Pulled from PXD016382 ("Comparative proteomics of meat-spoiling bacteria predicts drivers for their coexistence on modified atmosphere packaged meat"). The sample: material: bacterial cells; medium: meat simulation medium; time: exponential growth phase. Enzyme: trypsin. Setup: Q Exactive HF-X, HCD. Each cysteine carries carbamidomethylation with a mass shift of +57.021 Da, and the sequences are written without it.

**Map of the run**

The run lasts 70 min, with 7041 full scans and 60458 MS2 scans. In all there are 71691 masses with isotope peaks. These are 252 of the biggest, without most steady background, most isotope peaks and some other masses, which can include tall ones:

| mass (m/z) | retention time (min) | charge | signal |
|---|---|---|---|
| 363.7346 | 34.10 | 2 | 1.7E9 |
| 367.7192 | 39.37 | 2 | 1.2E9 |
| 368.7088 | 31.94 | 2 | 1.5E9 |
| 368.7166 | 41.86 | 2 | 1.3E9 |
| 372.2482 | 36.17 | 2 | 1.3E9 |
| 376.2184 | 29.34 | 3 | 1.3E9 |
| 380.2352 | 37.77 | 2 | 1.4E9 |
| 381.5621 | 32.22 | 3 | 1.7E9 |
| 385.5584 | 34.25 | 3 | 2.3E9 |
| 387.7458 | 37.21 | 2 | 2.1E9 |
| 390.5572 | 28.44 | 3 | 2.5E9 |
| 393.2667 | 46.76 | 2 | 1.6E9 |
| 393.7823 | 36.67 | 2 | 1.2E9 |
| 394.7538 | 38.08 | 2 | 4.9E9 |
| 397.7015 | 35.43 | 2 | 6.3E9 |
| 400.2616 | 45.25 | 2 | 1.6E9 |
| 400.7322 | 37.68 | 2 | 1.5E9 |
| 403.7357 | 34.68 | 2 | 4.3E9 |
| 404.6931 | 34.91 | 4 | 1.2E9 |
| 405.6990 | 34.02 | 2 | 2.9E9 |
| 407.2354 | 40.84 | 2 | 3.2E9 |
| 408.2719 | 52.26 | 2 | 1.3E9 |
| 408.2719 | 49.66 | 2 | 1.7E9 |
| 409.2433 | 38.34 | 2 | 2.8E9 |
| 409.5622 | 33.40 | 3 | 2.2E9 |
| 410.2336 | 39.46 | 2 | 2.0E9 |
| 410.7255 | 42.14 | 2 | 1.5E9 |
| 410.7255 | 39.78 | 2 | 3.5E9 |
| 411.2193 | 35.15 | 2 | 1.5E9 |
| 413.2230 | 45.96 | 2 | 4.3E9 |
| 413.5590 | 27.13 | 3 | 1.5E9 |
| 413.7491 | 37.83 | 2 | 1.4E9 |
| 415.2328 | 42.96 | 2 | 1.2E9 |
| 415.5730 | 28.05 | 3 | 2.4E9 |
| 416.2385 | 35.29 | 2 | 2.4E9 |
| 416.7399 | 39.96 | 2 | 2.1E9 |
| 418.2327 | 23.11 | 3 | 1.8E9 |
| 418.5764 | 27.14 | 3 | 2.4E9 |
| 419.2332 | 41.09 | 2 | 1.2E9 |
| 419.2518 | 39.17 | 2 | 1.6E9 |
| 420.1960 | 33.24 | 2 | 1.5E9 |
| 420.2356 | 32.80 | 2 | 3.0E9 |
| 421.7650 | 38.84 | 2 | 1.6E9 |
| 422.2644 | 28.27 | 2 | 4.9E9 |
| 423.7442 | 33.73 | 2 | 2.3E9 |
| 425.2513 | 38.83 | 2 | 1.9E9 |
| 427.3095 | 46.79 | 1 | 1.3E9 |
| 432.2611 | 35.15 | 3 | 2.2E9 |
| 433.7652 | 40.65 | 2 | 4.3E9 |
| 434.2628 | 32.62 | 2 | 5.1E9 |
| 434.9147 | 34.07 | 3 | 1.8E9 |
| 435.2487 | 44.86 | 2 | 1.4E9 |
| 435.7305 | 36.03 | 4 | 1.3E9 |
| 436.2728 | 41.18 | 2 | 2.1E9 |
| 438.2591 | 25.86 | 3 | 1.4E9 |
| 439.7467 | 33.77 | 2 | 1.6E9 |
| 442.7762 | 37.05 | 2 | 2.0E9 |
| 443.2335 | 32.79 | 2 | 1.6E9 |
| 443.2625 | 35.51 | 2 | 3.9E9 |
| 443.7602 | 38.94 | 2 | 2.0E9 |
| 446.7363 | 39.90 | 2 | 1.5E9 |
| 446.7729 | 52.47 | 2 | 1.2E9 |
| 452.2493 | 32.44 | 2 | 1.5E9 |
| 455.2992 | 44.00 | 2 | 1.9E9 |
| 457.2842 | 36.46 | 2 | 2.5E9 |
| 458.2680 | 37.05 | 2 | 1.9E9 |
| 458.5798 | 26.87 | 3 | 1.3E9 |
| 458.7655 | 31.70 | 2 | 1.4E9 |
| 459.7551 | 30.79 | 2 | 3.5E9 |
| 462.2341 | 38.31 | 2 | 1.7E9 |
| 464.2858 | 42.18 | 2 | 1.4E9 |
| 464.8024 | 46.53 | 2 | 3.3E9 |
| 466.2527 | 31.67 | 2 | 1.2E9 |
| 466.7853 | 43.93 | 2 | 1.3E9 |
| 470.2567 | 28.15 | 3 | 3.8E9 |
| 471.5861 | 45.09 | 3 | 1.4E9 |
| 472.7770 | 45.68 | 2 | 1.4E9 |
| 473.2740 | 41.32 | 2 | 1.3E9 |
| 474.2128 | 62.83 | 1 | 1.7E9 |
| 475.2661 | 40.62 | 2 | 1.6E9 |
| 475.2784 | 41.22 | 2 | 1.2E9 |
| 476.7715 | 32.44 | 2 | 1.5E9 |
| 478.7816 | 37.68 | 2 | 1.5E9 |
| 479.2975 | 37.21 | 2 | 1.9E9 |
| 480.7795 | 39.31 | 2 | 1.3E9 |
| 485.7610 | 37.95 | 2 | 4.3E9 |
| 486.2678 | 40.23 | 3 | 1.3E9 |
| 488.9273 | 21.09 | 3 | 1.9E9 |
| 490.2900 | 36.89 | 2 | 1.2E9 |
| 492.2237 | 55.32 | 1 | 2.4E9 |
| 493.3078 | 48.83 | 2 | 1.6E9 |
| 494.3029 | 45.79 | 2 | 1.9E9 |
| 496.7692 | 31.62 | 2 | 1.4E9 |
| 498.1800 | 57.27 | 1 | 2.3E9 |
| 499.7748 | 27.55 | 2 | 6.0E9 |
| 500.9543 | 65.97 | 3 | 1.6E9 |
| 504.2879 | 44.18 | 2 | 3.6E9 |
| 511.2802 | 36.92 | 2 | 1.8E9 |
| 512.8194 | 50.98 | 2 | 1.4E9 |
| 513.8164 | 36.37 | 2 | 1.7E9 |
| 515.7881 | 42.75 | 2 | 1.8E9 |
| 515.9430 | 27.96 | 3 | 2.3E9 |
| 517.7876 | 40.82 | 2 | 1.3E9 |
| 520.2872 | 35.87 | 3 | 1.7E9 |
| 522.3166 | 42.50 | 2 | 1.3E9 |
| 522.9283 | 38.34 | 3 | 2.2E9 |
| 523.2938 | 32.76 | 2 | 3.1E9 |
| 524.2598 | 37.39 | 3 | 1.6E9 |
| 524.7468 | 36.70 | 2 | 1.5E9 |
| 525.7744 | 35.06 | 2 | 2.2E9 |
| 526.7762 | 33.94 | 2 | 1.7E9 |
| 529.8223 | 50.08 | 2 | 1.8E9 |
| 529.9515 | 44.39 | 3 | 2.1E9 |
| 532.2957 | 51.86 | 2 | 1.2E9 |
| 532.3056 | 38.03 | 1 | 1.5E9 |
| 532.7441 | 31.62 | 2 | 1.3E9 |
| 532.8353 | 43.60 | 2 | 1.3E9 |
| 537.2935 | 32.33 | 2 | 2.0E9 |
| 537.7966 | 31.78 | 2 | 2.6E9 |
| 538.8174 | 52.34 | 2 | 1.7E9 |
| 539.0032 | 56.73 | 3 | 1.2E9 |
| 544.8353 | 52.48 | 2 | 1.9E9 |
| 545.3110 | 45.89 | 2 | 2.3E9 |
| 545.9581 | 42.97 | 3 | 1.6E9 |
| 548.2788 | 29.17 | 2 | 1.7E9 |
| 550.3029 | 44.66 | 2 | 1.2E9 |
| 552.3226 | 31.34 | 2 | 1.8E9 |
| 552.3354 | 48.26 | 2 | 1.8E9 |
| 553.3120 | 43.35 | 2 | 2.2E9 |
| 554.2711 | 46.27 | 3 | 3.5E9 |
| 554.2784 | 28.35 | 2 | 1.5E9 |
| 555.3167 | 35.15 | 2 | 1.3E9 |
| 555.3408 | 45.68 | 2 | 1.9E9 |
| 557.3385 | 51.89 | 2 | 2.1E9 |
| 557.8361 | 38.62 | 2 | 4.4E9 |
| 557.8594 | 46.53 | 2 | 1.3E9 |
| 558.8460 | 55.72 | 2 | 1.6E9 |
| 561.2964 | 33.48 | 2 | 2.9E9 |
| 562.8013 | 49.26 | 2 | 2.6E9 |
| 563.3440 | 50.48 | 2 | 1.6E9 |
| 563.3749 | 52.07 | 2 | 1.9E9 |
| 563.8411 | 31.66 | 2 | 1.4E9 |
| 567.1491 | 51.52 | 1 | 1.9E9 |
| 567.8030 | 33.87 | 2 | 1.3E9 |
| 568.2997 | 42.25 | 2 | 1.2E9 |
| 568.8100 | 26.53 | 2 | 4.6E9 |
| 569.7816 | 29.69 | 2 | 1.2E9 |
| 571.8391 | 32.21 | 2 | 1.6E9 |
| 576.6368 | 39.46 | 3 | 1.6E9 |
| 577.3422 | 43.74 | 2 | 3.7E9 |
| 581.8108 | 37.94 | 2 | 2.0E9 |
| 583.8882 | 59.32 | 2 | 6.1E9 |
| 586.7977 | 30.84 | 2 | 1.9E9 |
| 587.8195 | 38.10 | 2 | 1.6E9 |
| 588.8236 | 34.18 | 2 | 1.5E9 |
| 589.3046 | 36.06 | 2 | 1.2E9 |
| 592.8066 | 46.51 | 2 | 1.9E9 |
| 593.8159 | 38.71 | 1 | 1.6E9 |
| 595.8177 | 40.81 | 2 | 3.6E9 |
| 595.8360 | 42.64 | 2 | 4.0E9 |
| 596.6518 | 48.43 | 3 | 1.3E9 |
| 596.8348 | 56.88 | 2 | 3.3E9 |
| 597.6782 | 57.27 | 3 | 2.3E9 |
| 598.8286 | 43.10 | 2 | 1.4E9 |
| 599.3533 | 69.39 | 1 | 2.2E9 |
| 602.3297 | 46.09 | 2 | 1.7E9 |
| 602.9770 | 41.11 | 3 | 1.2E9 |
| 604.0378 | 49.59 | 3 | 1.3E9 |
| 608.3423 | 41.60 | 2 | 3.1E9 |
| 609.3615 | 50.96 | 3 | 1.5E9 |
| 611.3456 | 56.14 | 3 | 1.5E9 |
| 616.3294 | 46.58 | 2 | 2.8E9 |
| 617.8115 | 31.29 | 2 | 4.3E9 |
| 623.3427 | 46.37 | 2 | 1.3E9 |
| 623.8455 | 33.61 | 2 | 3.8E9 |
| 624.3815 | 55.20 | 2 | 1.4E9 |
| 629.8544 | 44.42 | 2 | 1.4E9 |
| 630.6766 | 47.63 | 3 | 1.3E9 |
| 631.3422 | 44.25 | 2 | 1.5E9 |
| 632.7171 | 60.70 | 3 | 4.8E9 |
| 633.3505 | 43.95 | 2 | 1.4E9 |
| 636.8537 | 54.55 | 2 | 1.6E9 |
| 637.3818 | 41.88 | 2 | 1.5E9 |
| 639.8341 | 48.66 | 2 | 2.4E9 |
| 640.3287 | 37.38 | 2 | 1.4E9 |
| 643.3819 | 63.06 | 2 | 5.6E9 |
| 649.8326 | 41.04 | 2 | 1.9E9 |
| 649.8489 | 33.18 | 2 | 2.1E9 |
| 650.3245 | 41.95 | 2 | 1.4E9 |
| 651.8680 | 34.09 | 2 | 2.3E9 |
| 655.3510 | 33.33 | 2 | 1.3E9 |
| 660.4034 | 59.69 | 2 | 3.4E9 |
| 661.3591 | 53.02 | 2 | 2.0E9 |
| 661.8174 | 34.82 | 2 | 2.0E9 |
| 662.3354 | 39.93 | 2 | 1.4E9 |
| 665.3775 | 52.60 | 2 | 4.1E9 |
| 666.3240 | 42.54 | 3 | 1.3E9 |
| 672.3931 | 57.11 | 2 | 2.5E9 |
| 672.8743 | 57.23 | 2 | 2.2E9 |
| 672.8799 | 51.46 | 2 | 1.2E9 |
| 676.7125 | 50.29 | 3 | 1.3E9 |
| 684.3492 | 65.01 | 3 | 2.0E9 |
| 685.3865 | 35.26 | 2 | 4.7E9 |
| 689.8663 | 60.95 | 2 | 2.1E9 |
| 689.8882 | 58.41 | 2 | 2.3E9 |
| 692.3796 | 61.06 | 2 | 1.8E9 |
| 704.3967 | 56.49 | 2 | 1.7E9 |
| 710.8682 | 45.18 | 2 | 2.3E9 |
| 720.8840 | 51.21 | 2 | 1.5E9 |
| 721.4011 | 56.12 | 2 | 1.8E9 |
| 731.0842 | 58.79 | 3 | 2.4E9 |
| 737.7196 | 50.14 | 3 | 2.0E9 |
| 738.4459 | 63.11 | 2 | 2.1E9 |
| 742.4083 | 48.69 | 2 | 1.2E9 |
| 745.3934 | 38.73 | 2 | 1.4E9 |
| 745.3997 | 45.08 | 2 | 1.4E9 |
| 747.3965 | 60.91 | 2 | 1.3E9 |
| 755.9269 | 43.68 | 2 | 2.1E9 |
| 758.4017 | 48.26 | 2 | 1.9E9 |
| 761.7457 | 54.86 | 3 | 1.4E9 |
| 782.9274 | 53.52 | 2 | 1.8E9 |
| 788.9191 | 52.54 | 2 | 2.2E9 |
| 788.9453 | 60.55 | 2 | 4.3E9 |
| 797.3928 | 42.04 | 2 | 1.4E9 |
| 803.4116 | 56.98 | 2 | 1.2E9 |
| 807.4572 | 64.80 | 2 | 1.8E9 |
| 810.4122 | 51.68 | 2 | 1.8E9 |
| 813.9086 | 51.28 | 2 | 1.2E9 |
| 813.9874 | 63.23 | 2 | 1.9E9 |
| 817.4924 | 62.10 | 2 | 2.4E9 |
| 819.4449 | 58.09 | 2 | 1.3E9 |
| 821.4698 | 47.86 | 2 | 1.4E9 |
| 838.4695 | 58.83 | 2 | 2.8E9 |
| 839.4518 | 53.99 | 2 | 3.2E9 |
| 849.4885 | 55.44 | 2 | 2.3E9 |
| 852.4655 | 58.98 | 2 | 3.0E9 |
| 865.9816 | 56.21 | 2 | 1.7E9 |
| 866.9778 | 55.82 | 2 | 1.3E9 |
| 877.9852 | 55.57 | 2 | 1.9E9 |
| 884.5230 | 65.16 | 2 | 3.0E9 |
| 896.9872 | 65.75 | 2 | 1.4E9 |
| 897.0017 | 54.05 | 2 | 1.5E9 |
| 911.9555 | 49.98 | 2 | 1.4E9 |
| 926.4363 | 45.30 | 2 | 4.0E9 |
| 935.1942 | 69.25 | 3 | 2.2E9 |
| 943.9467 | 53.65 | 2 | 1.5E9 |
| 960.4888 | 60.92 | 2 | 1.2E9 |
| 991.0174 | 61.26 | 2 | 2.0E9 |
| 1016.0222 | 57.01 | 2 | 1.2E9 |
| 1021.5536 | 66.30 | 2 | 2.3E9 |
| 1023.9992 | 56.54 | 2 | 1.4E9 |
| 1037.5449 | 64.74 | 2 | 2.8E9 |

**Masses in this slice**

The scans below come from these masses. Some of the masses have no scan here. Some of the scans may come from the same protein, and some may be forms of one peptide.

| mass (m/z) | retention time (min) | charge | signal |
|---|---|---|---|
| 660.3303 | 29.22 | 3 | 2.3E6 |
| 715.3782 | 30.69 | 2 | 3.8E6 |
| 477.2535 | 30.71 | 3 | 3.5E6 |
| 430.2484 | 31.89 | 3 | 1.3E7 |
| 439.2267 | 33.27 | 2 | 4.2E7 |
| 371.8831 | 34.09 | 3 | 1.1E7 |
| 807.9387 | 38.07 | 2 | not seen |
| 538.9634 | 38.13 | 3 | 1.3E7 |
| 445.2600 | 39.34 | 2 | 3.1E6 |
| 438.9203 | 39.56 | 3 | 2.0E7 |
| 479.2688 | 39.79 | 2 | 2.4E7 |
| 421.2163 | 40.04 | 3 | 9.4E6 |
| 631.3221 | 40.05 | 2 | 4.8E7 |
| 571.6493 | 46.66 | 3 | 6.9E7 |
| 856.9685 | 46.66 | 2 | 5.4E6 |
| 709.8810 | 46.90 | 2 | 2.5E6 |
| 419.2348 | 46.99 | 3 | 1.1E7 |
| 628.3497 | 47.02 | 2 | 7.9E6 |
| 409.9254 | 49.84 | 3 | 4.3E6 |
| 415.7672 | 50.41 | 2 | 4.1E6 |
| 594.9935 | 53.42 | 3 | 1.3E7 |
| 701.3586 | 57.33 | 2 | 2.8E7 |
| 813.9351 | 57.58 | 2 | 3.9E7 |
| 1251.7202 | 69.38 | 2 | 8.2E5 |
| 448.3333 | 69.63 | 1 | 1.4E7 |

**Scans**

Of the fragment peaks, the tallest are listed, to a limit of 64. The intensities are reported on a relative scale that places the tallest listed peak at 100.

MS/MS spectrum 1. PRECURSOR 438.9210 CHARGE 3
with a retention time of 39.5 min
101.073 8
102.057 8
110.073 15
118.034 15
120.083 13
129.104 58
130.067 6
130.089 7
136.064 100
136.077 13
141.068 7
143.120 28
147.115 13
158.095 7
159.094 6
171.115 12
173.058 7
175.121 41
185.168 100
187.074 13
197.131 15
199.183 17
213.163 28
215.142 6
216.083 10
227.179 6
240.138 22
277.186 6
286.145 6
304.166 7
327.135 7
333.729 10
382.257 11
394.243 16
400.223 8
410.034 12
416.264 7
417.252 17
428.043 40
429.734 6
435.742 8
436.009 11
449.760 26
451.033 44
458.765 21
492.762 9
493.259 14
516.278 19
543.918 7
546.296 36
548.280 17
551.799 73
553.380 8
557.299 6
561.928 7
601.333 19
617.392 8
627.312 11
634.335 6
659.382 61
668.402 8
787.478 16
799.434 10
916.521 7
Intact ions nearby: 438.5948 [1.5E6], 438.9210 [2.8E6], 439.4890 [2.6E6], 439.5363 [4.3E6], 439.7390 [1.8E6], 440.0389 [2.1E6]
Marked peaks:
mz,ion
175.121,y1+ +R
304.166,y2+ +E
417.252,y3+ +L
546.296,y4+ +E
659.382,y5+ +L
787.478,y6+ +K
394.243,y6++
916.521,y7+ +E
458.765,y7++
516.278,y8++ +D
551.799,y9++ +A
601.333,y10++ +V
213.163,b2+ +LV
158.095,y1-NH3+
400.223,y3-NH3+
449.760,y7-H2O++
185.168,a2+
143.120,VA-CO internal
171.115,VA internal
187.074,AD internal
286.145,VAD internal
102.057,E immonium
Rank 1: LVADEKLELER (99%)

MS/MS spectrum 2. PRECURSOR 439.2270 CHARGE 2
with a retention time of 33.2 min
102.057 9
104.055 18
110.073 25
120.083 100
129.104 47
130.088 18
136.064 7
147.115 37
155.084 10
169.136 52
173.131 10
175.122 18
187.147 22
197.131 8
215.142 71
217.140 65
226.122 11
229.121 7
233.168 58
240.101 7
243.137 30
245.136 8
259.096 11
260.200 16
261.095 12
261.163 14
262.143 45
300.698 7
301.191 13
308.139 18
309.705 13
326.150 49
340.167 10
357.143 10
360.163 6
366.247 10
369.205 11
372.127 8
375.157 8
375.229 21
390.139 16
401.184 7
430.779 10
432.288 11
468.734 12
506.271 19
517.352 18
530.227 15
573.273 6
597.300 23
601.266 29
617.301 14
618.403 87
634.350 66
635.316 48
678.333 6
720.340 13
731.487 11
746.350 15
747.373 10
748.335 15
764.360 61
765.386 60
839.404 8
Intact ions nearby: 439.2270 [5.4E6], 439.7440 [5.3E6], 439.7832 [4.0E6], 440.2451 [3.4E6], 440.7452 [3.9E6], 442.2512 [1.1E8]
Marked peaks:
mz,ion
147.115,y1+ +K
262.143,y2+ +D
375.229,y3+ +I
506.271,y4+ +M
635.316,y5+ +E
764.360,y6+ +E
243.137,b2+ +IE
129.104,y1-H2O+
130.088,y1-NH3+
617.301,y5-H2O+
746.350,y6-H2O+
215.142,a2+
360.163,MID internal
372.127,EEM-H2O internal
390.139,EEM internal
102.057,E immonium
104.055,M immonium
Rank 1: IEEMIDK (99%)

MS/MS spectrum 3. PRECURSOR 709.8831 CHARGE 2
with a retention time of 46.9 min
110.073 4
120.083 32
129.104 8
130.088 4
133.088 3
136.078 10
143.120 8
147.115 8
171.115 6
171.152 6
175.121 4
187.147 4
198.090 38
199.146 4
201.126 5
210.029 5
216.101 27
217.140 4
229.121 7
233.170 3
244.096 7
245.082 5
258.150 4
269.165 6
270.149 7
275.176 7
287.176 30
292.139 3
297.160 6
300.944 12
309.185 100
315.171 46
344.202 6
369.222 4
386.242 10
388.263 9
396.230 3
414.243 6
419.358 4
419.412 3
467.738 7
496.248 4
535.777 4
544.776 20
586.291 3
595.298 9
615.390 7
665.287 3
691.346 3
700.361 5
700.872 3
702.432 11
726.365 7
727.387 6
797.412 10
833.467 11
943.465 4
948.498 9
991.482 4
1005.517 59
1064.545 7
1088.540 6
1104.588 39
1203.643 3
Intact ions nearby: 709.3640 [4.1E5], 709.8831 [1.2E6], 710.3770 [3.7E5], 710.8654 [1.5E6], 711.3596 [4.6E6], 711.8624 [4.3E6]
Marked peaks:
mz,ion
147.115,y1+ +K
275.176,y2+ +Q
388.263,y3+ +L
615.390,y6+ +GGL
702.432,y7+ +S
833.467,y8+ +M
948.498,y9+ +D
1005.517,y10+ +G
1104.588,y11+ +V
1203.643,y12+ +V
216.101,b3+ +GSA
315.171,b4+ +V
414.243,b5+ +V
586.291,b7+ +GD
129.104,y1-H2O+
130.088,y1-NH3+
258.150,y2-NH3+
198.090,b3-H2O+
297.160,b4-H2O+
396.230,b5-H2O+
287.176,a4+
386.242,a5+
700.872,precursor-H2O++
Rank 1: GSAVVGDMSGGLLQK (99%)

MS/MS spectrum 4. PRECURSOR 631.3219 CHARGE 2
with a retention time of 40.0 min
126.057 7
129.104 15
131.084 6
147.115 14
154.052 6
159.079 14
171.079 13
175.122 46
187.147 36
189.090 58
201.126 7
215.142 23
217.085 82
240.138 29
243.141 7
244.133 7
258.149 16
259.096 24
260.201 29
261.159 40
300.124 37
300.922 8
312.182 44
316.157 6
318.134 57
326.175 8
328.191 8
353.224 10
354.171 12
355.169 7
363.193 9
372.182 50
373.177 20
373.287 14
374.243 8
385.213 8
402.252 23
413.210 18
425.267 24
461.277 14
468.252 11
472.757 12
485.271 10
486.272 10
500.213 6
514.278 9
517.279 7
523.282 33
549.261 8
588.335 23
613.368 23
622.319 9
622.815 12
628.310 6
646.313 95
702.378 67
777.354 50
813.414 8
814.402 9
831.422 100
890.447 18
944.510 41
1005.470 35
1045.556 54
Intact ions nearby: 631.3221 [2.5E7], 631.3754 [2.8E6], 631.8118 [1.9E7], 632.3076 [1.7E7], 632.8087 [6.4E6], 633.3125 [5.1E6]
Marked peaks:
mz,ion
175.122,y1+ +R
312.182,y2+ +H
425.267,y3+ +I
588.335,y4+ +Y
702.378,y5+ +N
831.422,y6+ +E
944.510,y7+ +L
472.757,y7++
1045.556,y8+ +T
523.282,y8++
217.085,b2+ +SE
318.134,b3+ +T
813.414,y6-H2O+
814.402,y6-NH3+
514.278,y8-H2O++
300.124,b3-H2O+
413.210,b4-H2O+
189.090,a2+
622.319,precursor-H2O++
187.147,TL-CO internal
215.142,TL internal
622.815,precursor-H2O++ 13C
Rank 1: SETLENYIHR (99%)

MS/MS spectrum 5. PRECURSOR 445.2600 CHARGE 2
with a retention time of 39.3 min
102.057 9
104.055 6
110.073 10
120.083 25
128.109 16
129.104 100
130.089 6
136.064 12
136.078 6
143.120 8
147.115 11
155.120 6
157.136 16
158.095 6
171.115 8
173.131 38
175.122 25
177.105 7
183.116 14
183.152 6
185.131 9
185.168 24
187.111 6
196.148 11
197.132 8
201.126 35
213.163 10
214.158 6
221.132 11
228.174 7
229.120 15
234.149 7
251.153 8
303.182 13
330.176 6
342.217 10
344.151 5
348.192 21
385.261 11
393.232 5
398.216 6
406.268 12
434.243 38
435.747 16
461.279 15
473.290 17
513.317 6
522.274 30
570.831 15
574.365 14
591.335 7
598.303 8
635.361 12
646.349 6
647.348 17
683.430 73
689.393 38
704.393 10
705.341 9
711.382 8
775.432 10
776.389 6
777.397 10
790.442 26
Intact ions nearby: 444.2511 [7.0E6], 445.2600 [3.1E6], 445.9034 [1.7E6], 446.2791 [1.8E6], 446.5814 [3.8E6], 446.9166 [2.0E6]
Marked peaks:
mz,ion
147.115,y1+ +K
461.279,y4+ +SNL
574.365,y5+ +I
689.393,y6+ +D
790.442,y7+ +T
201.126,b2+ +VT
129.104,y1-H2O+
130.089,y1-NH3+
183.116,b2-H2O+
173.131,a2+
Rank 1: VTDISNLK (90%)

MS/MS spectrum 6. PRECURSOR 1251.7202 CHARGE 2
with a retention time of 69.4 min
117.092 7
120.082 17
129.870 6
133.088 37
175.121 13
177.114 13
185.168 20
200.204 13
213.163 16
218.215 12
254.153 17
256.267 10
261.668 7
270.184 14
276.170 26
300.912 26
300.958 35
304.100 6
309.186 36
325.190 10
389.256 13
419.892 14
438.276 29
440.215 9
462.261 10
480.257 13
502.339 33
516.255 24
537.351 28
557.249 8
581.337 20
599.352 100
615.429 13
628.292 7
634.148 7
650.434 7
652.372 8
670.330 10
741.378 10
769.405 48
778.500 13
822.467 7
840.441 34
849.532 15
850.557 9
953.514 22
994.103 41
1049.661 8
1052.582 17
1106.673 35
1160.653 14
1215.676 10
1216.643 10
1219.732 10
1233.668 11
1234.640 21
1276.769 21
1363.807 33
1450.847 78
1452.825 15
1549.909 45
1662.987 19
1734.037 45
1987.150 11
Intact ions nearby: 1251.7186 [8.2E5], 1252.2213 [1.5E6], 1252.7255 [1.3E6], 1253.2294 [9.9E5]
Marked peaks:
mz,ion
175.121,y1+ +R
276.170,y2+ +T
389.256,y3+ +I
502.339,y4+ +L
615.429,y5+ +I
778.500,y6+ +Y
849.532,y7+ +A
1049.661,y9+ +SL
1106.673,y10+ +G
1276.769,y12+ +GL
1363.807,y13+ +S
1450.847,y14+ +S
1549.909,y15+ +V
1662.987,y16+ +L
1734.037,y17+ +A
1987.150,y20+ +PGV
994.103,y20++
213.163,b2+ +LV
270.184,b3+ +G
516.255,b5+ +MD
670.330,b7+ +PG
769.405,b8+ +V
840.441,b9+ +A
953.514,b10+ +L
1052.582,b11+ +V
185.168,a2+
254.153,PGV internal
304.100,GMD internal
325.190,PGVA internal
438.276,PGVAL internal
Rank 1: LVGMDPGVALVSSGLGSLAYILITR (99%)

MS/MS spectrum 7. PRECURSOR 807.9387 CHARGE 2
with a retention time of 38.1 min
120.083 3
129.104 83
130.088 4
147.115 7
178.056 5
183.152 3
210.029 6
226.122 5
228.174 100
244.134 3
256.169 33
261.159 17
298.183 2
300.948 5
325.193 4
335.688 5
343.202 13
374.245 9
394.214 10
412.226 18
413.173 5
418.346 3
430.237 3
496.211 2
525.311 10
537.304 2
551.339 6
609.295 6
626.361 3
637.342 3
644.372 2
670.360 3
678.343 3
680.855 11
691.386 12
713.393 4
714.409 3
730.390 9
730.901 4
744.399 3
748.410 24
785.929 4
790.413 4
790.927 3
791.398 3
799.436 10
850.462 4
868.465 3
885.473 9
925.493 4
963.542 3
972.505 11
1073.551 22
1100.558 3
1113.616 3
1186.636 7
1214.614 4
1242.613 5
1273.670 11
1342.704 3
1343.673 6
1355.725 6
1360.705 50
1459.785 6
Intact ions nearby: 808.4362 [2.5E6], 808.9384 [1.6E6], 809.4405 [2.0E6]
Marked peaks:
mz,ion
147.115,y1+ +K
551.339,y5+
394.214,b7++
678.343,b12++
130.088,y1-NH3+
Rank 1: KSIESELNYPGHIK (90%)

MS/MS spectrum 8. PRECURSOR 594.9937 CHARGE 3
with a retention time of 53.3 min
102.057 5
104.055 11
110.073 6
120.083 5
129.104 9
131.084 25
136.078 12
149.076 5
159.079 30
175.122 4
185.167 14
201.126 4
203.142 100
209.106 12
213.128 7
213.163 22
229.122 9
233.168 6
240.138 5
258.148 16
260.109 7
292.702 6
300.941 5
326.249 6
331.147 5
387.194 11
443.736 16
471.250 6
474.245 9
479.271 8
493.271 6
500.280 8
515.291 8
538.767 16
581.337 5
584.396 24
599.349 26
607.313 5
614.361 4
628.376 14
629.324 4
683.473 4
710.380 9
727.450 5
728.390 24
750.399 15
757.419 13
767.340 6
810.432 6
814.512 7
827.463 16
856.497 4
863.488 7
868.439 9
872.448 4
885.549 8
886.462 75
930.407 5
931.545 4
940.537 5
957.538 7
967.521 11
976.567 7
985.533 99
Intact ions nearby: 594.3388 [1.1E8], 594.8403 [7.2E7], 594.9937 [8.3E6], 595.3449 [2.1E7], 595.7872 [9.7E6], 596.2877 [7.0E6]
Marked peaks:
mz,ion
175.122,y1+ +R
584.396,y5+
292.702,y5++
683.473,y6+ +V
814.512,y7+ +M
885.549,y8+ +A
260.109,b2+ +MQ
331.147,b3+ +A
104.055,M immonium
136.078,Y immonium
Rank 1: MQALGYAYAMVPAIKR (90%)
Likely interfering peptide: SAVEKIEEVLA, charge 2, m/z 594.34; its peaks: b2+ 159.079, y2+ 203.142, b3+ 258.148, b4+ 387.194, b5+ 515.291, b6+ 628.376, b7+ 757.419, b8+ 886.462, b9+ 985.533

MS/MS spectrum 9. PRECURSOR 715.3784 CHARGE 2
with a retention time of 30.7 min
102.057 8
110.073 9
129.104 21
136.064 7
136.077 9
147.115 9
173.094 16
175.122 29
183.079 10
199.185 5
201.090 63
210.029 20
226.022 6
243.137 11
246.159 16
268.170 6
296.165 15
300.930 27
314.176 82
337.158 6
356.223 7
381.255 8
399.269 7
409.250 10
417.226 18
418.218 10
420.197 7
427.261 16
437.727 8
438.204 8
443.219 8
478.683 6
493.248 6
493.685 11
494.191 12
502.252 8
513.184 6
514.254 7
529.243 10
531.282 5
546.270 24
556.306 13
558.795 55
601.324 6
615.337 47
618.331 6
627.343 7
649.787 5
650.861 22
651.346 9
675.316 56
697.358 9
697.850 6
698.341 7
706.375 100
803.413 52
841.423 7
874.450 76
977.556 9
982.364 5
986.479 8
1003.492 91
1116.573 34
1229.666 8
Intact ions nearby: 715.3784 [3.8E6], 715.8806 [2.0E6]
Marked peaks:
mz,ion
175.122,y1+ +R
417.226,y3+ +NQ
546.270,y4+ +E
675.316,y5+ +E
803.413,y6+ +K
874.450,y7+ +A
437.727,y7++
1003.492,y8+ +E
502.252,y8++
1116.573,y9+ +L
558.795,y9++
1229.666,y10+ +L
615.337,y10++
650.861,y11++ +A
201.090,b2+ +EA
314.176,b3+ +L
427.261,b4+ +L
556.306,b5+ +E
627.343,b6+ +A
529.243,y4-NH3+
493.248,y8-H2O++
183.079,b2-H2O+
296.165,b3-H2O+
409.250,b4-H2O+
102.057,a1+
173.094,a2+
399.269,a4+
706.375,precursor-H2O++
243.137,LE internal
356.223,LLE internal
Rank 1: EALLEAKEENQR (99%)

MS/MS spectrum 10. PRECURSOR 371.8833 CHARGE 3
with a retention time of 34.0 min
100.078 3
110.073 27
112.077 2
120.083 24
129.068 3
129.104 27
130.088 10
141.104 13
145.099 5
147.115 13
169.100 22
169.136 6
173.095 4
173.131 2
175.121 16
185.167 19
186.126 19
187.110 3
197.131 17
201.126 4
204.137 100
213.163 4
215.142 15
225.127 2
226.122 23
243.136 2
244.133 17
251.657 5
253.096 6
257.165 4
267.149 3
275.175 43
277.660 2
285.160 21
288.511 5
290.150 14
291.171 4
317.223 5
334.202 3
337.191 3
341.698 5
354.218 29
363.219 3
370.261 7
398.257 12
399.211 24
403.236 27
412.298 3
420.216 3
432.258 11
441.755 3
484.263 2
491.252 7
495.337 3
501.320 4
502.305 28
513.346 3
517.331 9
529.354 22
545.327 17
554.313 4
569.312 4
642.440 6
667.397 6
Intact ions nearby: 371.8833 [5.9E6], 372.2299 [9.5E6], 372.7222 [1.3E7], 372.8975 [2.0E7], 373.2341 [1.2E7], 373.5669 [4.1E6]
Marked peaks:
mz,ion
147.115,y1+ +K
204.137,y2+ +G
317.223,y3+ +I
569.312,y5+ +HD
285.160,y5++
398.257,b4+
545.327,b5+ +F
341.698,b6++ +H
399.211,b7++ +D
484.263,b9++ +IG
129.104,y1-H2O+
130.088,y1-NH3+
186.126,y2-H2O+
187.110,y2-NH3+
370.261,a4+
517.331,a5+
110.073,H immonium
120.083,F immonium
Rank 1: RAGLFHDIGK (99%)

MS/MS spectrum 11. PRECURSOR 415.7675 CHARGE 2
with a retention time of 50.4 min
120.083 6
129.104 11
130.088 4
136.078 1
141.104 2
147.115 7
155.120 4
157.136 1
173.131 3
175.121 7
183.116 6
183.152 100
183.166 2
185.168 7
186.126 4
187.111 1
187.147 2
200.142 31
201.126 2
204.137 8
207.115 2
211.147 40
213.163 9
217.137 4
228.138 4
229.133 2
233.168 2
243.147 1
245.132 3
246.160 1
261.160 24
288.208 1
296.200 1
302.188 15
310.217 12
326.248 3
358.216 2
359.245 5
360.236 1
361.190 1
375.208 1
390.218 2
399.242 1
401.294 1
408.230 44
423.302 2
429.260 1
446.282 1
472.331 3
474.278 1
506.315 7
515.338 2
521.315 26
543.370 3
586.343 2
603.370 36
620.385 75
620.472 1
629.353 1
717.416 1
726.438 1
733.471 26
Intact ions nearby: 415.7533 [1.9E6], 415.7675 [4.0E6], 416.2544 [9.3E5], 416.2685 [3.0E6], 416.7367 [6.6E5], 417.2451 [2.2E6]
Marked peaks: -
Rank 1: no reliable match

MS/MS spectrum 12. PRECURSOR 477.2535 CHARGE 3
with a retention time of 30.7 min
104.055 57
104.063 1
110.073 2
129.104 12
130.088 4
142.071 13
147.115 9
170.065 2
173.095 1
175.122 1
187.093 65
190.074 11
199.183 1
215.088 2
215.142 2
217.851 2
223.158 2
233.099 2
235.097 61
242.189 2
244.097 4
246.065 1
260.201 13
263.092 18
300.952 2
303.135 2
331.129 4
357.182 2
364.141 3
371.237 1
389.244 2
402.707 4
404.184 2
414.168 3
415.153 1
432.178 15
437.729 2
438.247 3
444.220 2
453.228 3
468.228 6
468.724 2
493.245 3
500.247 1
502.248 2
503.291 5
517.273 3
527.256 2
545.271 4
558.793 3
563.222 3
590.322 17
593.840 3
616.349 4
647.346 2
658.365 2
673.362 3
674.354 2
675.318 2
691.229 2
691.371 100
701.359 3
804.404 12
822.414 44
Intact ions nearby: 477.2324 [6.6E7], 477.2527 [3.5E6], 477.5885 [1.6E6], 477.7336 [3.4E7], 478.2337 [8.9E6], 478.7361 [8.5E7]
Same neutral mass as scan 9, at another charge and at about the same time. Shared peaks include scan 9's y1+, y5+, y7++, y8++ and y9++.
Marked peaks:
mz,ion
175.122,y1+ +R
675.318,y5+
437.729,y7++ +AK
502.248,y8++ +E
558.793,y9++ +L
493.245,y8-H2O++
173.095,a2+
Rank 1: EALLEAKEENQR (90%)
Likely interfering peptide: MMTSNEIK, charge 2, m/z 477.23; its peaks: y1+ 147.115, y2+ 260.201, b2+ 263.092, b3+ 364.141, y3+ 389.244, y4+ 503.291, y5+ 590.322, y6+ 691.371, y7+ 822.414

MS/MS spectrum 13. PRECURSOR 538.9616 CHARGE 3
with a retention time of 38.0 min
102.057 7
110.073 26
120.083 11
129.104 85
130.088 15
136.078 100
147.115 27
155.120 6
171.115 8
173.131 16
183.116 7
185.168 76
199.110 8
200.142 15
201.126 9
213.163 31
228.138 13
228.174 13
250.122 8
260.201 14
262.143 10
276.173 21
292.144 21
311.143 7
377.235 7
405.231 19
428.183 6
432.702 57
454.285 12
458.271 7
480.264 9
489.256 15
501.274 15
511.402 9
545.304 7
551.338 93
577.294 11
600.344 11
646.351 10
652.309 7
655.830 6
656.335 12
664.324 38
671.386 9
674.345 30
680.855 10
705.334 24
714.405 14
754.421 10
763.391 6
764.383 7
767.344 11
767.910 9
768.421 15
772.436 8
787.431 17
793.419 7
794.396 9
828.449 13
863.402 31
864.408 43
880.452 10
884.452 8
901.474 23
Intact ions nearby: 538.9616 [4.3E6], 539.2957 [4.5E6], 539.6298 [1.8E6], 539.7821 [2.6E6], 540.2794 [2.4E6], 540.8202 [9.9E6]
Marked peaks:
mz,ion
147.115,y1+ +K
260.201,y2+ +I
454.285,y4+ +GH
551.338,y5+ +P
276.173,y5++
714.405,y6+ +Y
828.449,y7+ +N
458.271,b4+
545.304,b5+ +S
674.345,b6+ +E
787.431,b7+ +L
901.474,b8+ +N
129.104,y1-H2O+
130.088,y1-NH3+
199.110,b2-NH3+
656.335,b6-H2O+
884.452,b8-NH3+
646.351,a6+
292.144,PGH internal
405.231,PGHI internal
102.057,E immonium
110.073,H immonium
136.078,Y immonium
Rank 1: KSIESELNYPGHIK (99%)

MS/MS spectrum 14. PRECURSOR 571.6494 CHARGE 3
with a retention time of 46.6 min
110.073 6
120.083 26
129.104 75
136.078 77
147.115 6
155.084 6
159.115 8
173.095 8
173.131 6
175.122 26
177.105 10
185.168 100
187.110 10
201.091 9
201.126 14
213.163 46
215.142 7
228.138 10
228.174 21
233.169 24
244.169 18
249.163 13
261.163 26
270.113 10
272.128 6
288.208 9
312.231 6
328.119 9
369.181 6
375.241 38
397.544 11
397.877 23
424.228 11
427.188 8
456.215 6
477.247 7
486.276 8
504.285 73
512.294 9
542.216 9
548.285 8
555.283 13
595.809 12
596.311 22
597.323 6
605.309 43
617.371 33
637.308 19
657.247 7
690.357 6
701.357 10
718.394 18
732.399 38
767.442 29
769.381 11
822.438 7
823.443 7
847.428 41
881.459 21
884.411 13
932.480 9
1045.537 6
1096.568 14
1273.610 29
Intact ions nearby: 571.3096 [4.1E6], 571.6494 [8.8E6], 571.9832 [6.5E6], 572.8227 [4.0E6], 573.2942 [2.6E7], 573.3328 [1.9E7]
Marked peaks:
mz,ion
175.122,y1+ +R
288.208,y2+ +I
375.241,y3+ +S
504.285,y4+ +E
617.371,y5+ +L
732.399,y6+ +D
847.428,y7+ +D
1273.610,y11+
637.308,y11++
701.357,y12++ +K
213.163,b2+ +VI
312.231,b3+ +V
767.442,b7+
1096.568,b10+ +VDD
486.276,y4-H2O+
185.168,a2+
173.131,SI-CO internal
201.126,SI internal
228.174,VK internal
328.119,PDD internal
427.188,PDDV internal
456.215,KPDD internal
542.216,PDDVD internal
657.247,PDDVDD internal
Rank 1: VIVKPDDVDDLESIR (99%)

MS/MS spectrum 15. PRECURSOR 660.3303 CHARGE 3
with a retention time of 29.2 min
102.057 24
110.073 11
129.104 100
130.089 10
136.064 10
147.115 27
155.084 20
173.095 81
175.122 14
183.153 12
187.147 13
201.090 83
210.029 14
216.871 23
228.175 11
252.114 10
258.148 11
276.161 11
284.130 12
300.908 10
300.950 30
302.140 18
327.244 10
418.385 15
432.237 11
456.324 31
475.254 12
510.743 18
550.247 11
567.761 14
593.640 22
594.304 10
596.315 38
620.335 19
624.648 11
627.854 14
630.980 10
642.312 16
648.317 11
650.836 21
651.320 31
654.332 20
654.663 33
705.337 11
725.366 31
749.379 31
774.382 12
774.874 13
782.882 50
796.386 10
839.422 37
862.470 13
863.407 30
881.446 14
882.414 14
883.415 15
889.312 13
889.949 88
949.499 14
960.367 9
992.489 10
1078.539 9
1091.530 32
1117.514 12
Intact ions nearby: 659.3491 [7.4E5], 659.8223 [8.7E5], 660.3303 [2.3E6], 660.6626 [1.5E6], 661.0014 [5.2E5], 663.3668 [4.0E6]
Marked peaks:
mz,ion
147.115,y1+ +K
276.161,y2+ +E
620.335,y5+ +SKE
749.379,y6+ +E
862.470,y7+ +L
949.499,y8+ +S
475.254,y8++
1078.539,y9+ +E
725.366,y12++ +NKE
782.882,y13++ +D
839.422,y14++ +L
889.949,y15++ +T
201.090,b2+ +AE
302.140,b3+ +T
1117.514,b10+
129.104,y1-H2O+
130.089,y1-NH3+
258.148,y2-H2O+
881.446,y15-NH3++
284.130,b3-H2O+
173.095,a2+
654.332,precursor-H2O+++
654.663,precursor-NH3+++
102.057,E immonium
Rank 1: AETLDNKEESLESKEEK (99%)

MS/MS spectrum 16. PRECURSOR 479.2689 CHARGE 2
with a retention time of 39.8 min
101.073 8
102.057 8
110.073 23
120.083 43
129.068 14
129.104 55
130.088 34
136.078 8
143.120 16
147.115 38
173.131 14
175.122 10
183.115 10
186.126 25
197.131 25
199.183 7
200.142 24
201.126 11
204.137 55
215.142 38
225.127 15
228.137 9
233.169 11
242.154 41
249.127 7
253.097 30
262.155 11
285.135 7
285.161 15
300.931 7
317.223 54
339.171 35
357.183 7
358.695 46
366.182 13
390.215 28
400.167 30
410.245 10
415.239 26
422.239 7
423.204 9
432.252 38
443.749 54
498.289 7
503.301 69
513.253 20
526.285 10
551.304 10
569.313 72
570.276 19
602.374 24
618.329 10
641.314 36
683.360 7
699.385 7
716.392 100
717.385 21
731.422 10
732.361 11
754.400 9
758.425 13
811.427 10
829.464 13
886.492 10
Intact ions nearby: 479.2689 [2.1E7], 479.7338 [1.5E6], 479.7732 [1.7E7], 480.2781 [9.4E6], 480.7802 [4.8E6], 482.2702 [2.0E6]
Compared with scan 10, the neutral mass is about 156.10 Da lighter. The peaks in common include scan 10's y1+, y2+, y3+, y5+ and y5++. Shifted by that mass: scan 10's b4+ to 242.154 (b3+ here).
Marked peaks:
mz,ion
147.115,y1+ +K
204.137,y2+ +G
317.223,y3+ +I
432.252,y4+ +D
569.313,y5+ +H
285.161,y5++
358.695,y6++ +F
829.464,y7+ +L
415.239,y7++
886.492,y8+ +G
443.749,y8++
129.068,b2+ +AG
242.154,b3+ +L
526.285,b5+ +FH
641.314,b6+ +D
754.400,b7+ +I
811.427,b8+ +G
129.104,y1-H2O+
130.088,y1-NH3+
186.126,y2-H2O+
551.304,y5-H2O+
101.073,a2+
498.289,a5+
253.097,HD internal
366.182,HDI internal
400.167,FHD internal
423.204,HDIG internal
513.253,LFHD internal
110.073,H immonium
120.083,F immonium
Rank 1: AGLFHDIGK (99%)

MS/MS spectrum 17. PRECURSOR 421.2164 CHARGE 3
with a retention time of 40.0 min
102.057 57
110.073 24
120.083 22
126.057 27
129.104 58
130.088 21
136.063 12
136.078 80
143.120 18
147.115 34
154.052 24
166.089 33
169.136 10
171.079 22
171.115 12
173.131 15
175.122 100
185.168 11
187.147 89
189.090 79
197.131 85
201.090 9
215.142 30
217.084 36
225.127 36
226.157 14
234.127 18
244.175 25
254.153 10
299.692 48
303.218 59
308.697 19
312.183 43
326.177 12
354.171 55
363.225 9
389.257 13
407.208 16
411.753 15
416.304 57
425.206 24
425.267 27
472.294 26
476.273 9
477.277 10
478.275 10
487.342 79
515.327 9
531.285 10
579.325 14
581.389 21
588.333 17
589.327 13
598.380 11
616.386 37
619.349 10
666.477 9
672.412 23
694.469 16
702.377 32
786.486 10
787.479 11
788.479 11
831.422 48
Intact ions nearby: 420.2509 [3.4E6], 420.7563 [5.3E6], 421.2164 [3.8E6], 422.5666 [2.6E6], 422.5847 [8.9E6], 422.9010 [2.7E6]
The same neutral mass as scan 4, at another charge and at about the same time. Shared peaks include that scan's b2+, y1+, y2+, y3+, y4+, y5+ and y6+.
Marked peaks:
mz,ion
175.122,y1+ +R
312.183,y2+ +H
425.267,y3+ +I
588.333,y4+ +Y
702.377,y5+ +N
831.422,y6+ +E
217.084,b2+ +SE
407.208,y6-H2O++
189.090,a2+
102.057,E immonium
110.073,H immonium
136.078,Y immonium
Rank 1: SETLENYIHR (99%)

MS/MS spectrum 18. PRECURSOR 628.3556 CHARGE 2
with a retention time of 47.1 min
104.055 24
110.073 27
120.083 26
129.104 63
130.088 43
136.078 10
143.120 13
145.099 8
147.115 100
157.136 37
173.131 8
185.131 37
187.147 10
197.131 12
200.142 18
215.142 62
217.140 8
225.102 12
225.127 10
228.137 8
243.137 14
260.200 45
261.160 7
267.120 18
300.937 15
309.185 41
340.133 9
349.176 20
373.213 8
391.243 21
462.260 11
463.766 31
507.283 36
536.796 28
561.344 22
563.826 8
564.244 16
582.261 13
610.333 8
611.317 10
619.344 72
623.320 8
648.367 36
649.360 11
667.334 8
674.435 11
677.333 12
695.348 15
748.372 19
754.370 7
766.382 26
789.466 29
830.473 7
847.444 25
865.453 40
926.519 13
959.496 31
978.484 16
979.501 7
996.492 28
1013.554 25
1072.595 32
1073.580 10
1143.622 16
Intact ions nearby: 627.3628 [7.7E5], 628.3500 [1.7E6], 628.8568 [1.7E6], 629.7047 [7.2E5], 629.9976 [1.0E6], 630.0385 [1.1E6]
Marked peaks:
mz,ion
147.115,y1+ +K
260.200,y2+ +I
391.243,y3+ +M
561.344,y5+ +AV
674.435,y6+ +I
789.466,y7+ +D
926.519,y8+ +H
463.766,y8++
1013.554,y9+ +S
507.283,y9++
563.826,y10++ +L
243.137,b2+ +EL
582.261,b5+ +SHD
695.348,b6+ +I
766.382,b7+ +A
865.453,b8+ +V
996.492,b9+ +M
129.104,y1-H2O+
130.088,y1-NH3+
225.127,b2-H2O+
564.244,b5-H2O+
677.333,b6-H2O+
748.372,b7-H2O+
847.444,b8-H2O+
978.484,b9-H2O+
215.142,a2+
619.344,precursor-H2O++
157.136,IA-CO internal
185.131,IA internal
225.102,SH internal
104.055,M immonium
110.073,H immonium
Rank 1: ELSHDIAVMIK (90%)

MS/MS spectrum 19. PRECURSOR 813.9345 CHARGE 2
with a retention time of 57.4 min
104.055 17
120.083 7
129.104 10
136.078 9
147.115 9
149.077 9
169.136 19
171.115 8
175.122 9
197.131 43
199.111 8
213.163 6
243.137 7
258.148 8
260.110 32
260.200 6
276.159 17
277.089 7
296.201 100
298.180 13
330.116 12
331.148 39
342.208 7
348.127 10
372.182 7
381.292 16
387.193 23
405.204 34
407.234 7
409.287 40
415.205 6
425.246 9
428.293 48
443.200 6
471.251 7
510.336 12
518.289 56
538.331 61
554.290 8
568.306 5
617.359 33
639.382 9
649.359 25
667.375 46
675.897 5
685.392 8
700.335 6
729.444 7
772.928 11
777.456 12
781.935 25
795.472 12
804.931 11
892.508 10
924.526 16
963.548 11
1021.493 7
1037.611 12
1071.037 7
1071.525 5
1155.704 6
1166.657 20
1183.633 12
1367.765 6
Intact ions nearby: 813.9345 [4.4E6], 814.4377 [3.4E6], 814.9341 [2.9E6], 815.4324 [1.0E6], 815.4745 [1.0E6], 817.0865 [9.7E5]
Relative to scan 8, the neutral mass is about 156.10 Da lighter. The peaks in common include that scan's b2+ and b3+. Moved by the same mass: that scan's y5+ to 428.293 (y4+ here), y8+ to 729.444 (y7+ here).
Marked peaks:
mz,ion
147.115,y1+ +K
260.200,y2+ +I
428.293,y4+ +PA
729.444,y7+ +AMV
892.508,y8+ +Y
963.548,y9+ +A
1183.633,y11+ +GY
1367.765,y13+ +AL
260.110,b2+ +MQ
331.148,b3+ +A
129.104,y1-H2O+
510.336,y5-NH3+
804.931,precursor-H2O++
104.055,M immonium
136.078,Y immonium
Rank 1: MQALGYAYAMVPAIK (99%)

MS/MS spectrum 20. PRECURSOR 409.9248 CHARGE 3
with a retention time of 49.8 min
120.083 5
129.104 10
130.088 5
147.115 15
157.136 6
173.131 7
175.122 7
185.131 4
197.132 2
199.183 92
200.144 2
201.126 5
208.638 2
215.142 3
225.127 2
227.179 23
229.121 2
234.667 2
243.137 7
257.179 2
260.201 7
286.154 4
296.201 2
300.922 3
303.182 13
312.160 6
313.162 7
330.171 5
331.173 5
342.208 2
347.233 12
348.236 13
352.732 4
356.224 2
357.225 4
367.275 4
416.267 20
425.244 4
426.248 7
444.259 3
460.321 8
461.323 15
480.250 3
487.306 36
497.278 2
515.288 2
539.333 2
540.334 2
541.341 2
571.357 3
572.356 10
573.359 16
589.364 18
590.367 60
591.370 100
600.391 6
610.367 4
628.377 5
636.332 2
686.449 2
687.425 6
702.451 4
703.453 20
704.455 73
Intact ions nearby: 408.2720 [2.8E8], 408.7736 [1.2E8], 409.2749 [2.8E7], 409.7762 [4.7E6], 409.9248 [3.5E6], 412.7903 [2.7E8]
Marked peaks:
mz,ion
175.122,y1+ +R
303.182,y2+ +Q
416.267,y3+ +I
208.638,y3++
487.306,y4+ +A
600.391,y5+ +L
687.425,y6+ +S
200.144,b2+ +AK
541.341,b5+ +DLL
628.377,b6+ +S
286.154,y2-NH3+
610.367,b6-H2O+
Rank 1: AKDLLSLAIQR (90%)

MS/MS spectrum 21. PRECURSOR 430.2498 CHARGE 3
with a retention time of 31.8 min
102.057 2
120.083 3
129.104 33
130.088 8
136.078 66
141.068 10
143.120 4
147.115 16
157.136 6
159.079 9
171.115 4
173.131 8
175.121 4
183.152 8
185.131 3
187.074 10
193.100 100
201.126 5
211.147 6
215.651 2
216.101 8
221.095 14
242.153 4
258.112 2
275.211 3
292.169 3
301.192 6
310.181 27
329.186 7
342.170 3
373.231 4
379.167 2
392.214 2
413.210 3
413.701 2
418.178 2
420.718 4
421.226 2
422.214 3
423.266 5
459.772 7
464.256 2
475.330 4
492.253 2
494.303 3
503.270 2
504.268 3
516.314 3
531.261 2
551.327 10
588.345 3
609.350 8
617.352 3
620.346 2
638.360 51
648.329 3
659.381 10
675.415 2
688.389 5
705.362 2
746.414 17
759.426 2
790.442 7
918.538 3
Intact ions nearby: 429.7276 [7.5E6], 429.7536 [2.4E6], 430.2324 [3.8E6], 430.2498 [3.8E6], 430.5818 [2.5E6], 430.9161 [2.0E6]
Marked peaks:
mz,ion
147.115,y1+ +K
275.211,y2+ +K
475.330,y4+ +SL
675.415,y6+ +AE
790.442,y7+ +D
918.538,y8+ +K
459.772,y8++
516.314,y9++ +L
609.350,y11++ +DA
187.074,b2+ +AD
258.112,b3+ +A
129.104,y1-H2O+
130.088,y1-NH3+
159.079,a2+
102.057,E immonium
Rank 1: ADALKDAESLKK (90%)
Likely interfering peptide: GYSGAIYK, charge 2, m/z 429.73; its peaks: b2+ 221.095, y2+ 310.181, y3+ 423.266, y4+ 494.303, y5+ 551.327, y6+ 638.360

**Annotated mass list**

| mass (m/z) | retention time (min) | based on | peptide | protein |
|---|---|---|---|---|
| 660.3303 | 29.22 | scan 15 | AETLDNKEESLESKEEK | rny |
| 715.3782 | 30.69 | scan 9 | EALLEAKEENQR | rny |
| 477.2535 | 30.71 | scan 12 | EALLEAKEENQR | rny |
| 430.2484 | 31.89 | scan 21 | ADALKDAESLKK | rny |
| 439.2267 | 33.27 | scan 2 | IEEMIDK | rny |
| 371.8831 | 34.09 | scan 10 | RAGLFHDIGK | rny |
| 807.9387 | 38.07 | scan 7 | KSIESELNYPGHIK | rny |
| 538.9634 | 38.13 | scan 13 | KSIESELNYPGHIK | rny |
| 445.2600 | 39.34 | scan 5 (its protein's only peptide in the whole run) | VTDISNLK | Phage baseplate upper protein (A0AAW8R9V0) (rests on one peptide) |
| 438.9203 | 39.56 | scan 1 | LVADEKLELER | rny |
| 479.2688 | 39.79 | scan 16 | AGLFHDIGK | rny |
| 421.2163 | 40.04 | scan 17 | SETLENYIHR | rny |
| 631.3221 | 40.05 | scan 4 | SETLENYIHR | rny |
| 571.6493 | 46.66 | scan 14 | VIVKPDDVDDLESIR | rny |
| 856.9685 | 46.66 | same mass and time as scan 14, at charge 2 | VIVKPDDVDDLESIR | rny |
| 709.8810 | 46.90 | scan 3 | GSAVVGDMSGGLLQK | levG |
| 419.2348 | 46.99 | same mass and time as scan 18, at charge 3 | ELSHDIAVMIK | rny |
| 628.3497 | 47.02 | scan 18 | ELSHDIAVMIK | rny |
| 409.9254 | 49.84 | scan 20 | AKDLLSLAIQR | rny |
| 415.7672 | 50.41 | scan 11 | unknown | - |
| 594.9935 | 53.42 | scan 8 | MQALGYAYAMVPAIKR | levG |
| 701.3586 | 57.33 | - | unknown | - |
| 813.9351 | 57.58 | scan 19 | MQALGYAYAMVPAIK | levG |
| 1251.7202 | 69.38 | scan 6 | LVGMDPGVALVSSGLGSLAYILITR | pyrP |
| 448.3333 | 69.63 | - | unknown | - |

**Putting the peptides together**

- Scans 1, 2, 4, 7, 9, 10, 12, 13, 14, 15, 16, 17, 18, 20 and 21: 12 peptides of Ribonuclease Y (rny, A0A1D2LR56). These scans cover residues 45-68, 102-118, 136-146, 166-176, 190-200, 284-290, 363-372, 435-444, 472-486 and 493-506 of its 520 residues.
- Scans 3, 8 and 19: 3 peptides of PTS mannose transporter subunit IID (levG, A0A1D2KE59). These scans cover residues 36-51 and 172-186 of its 281 residues.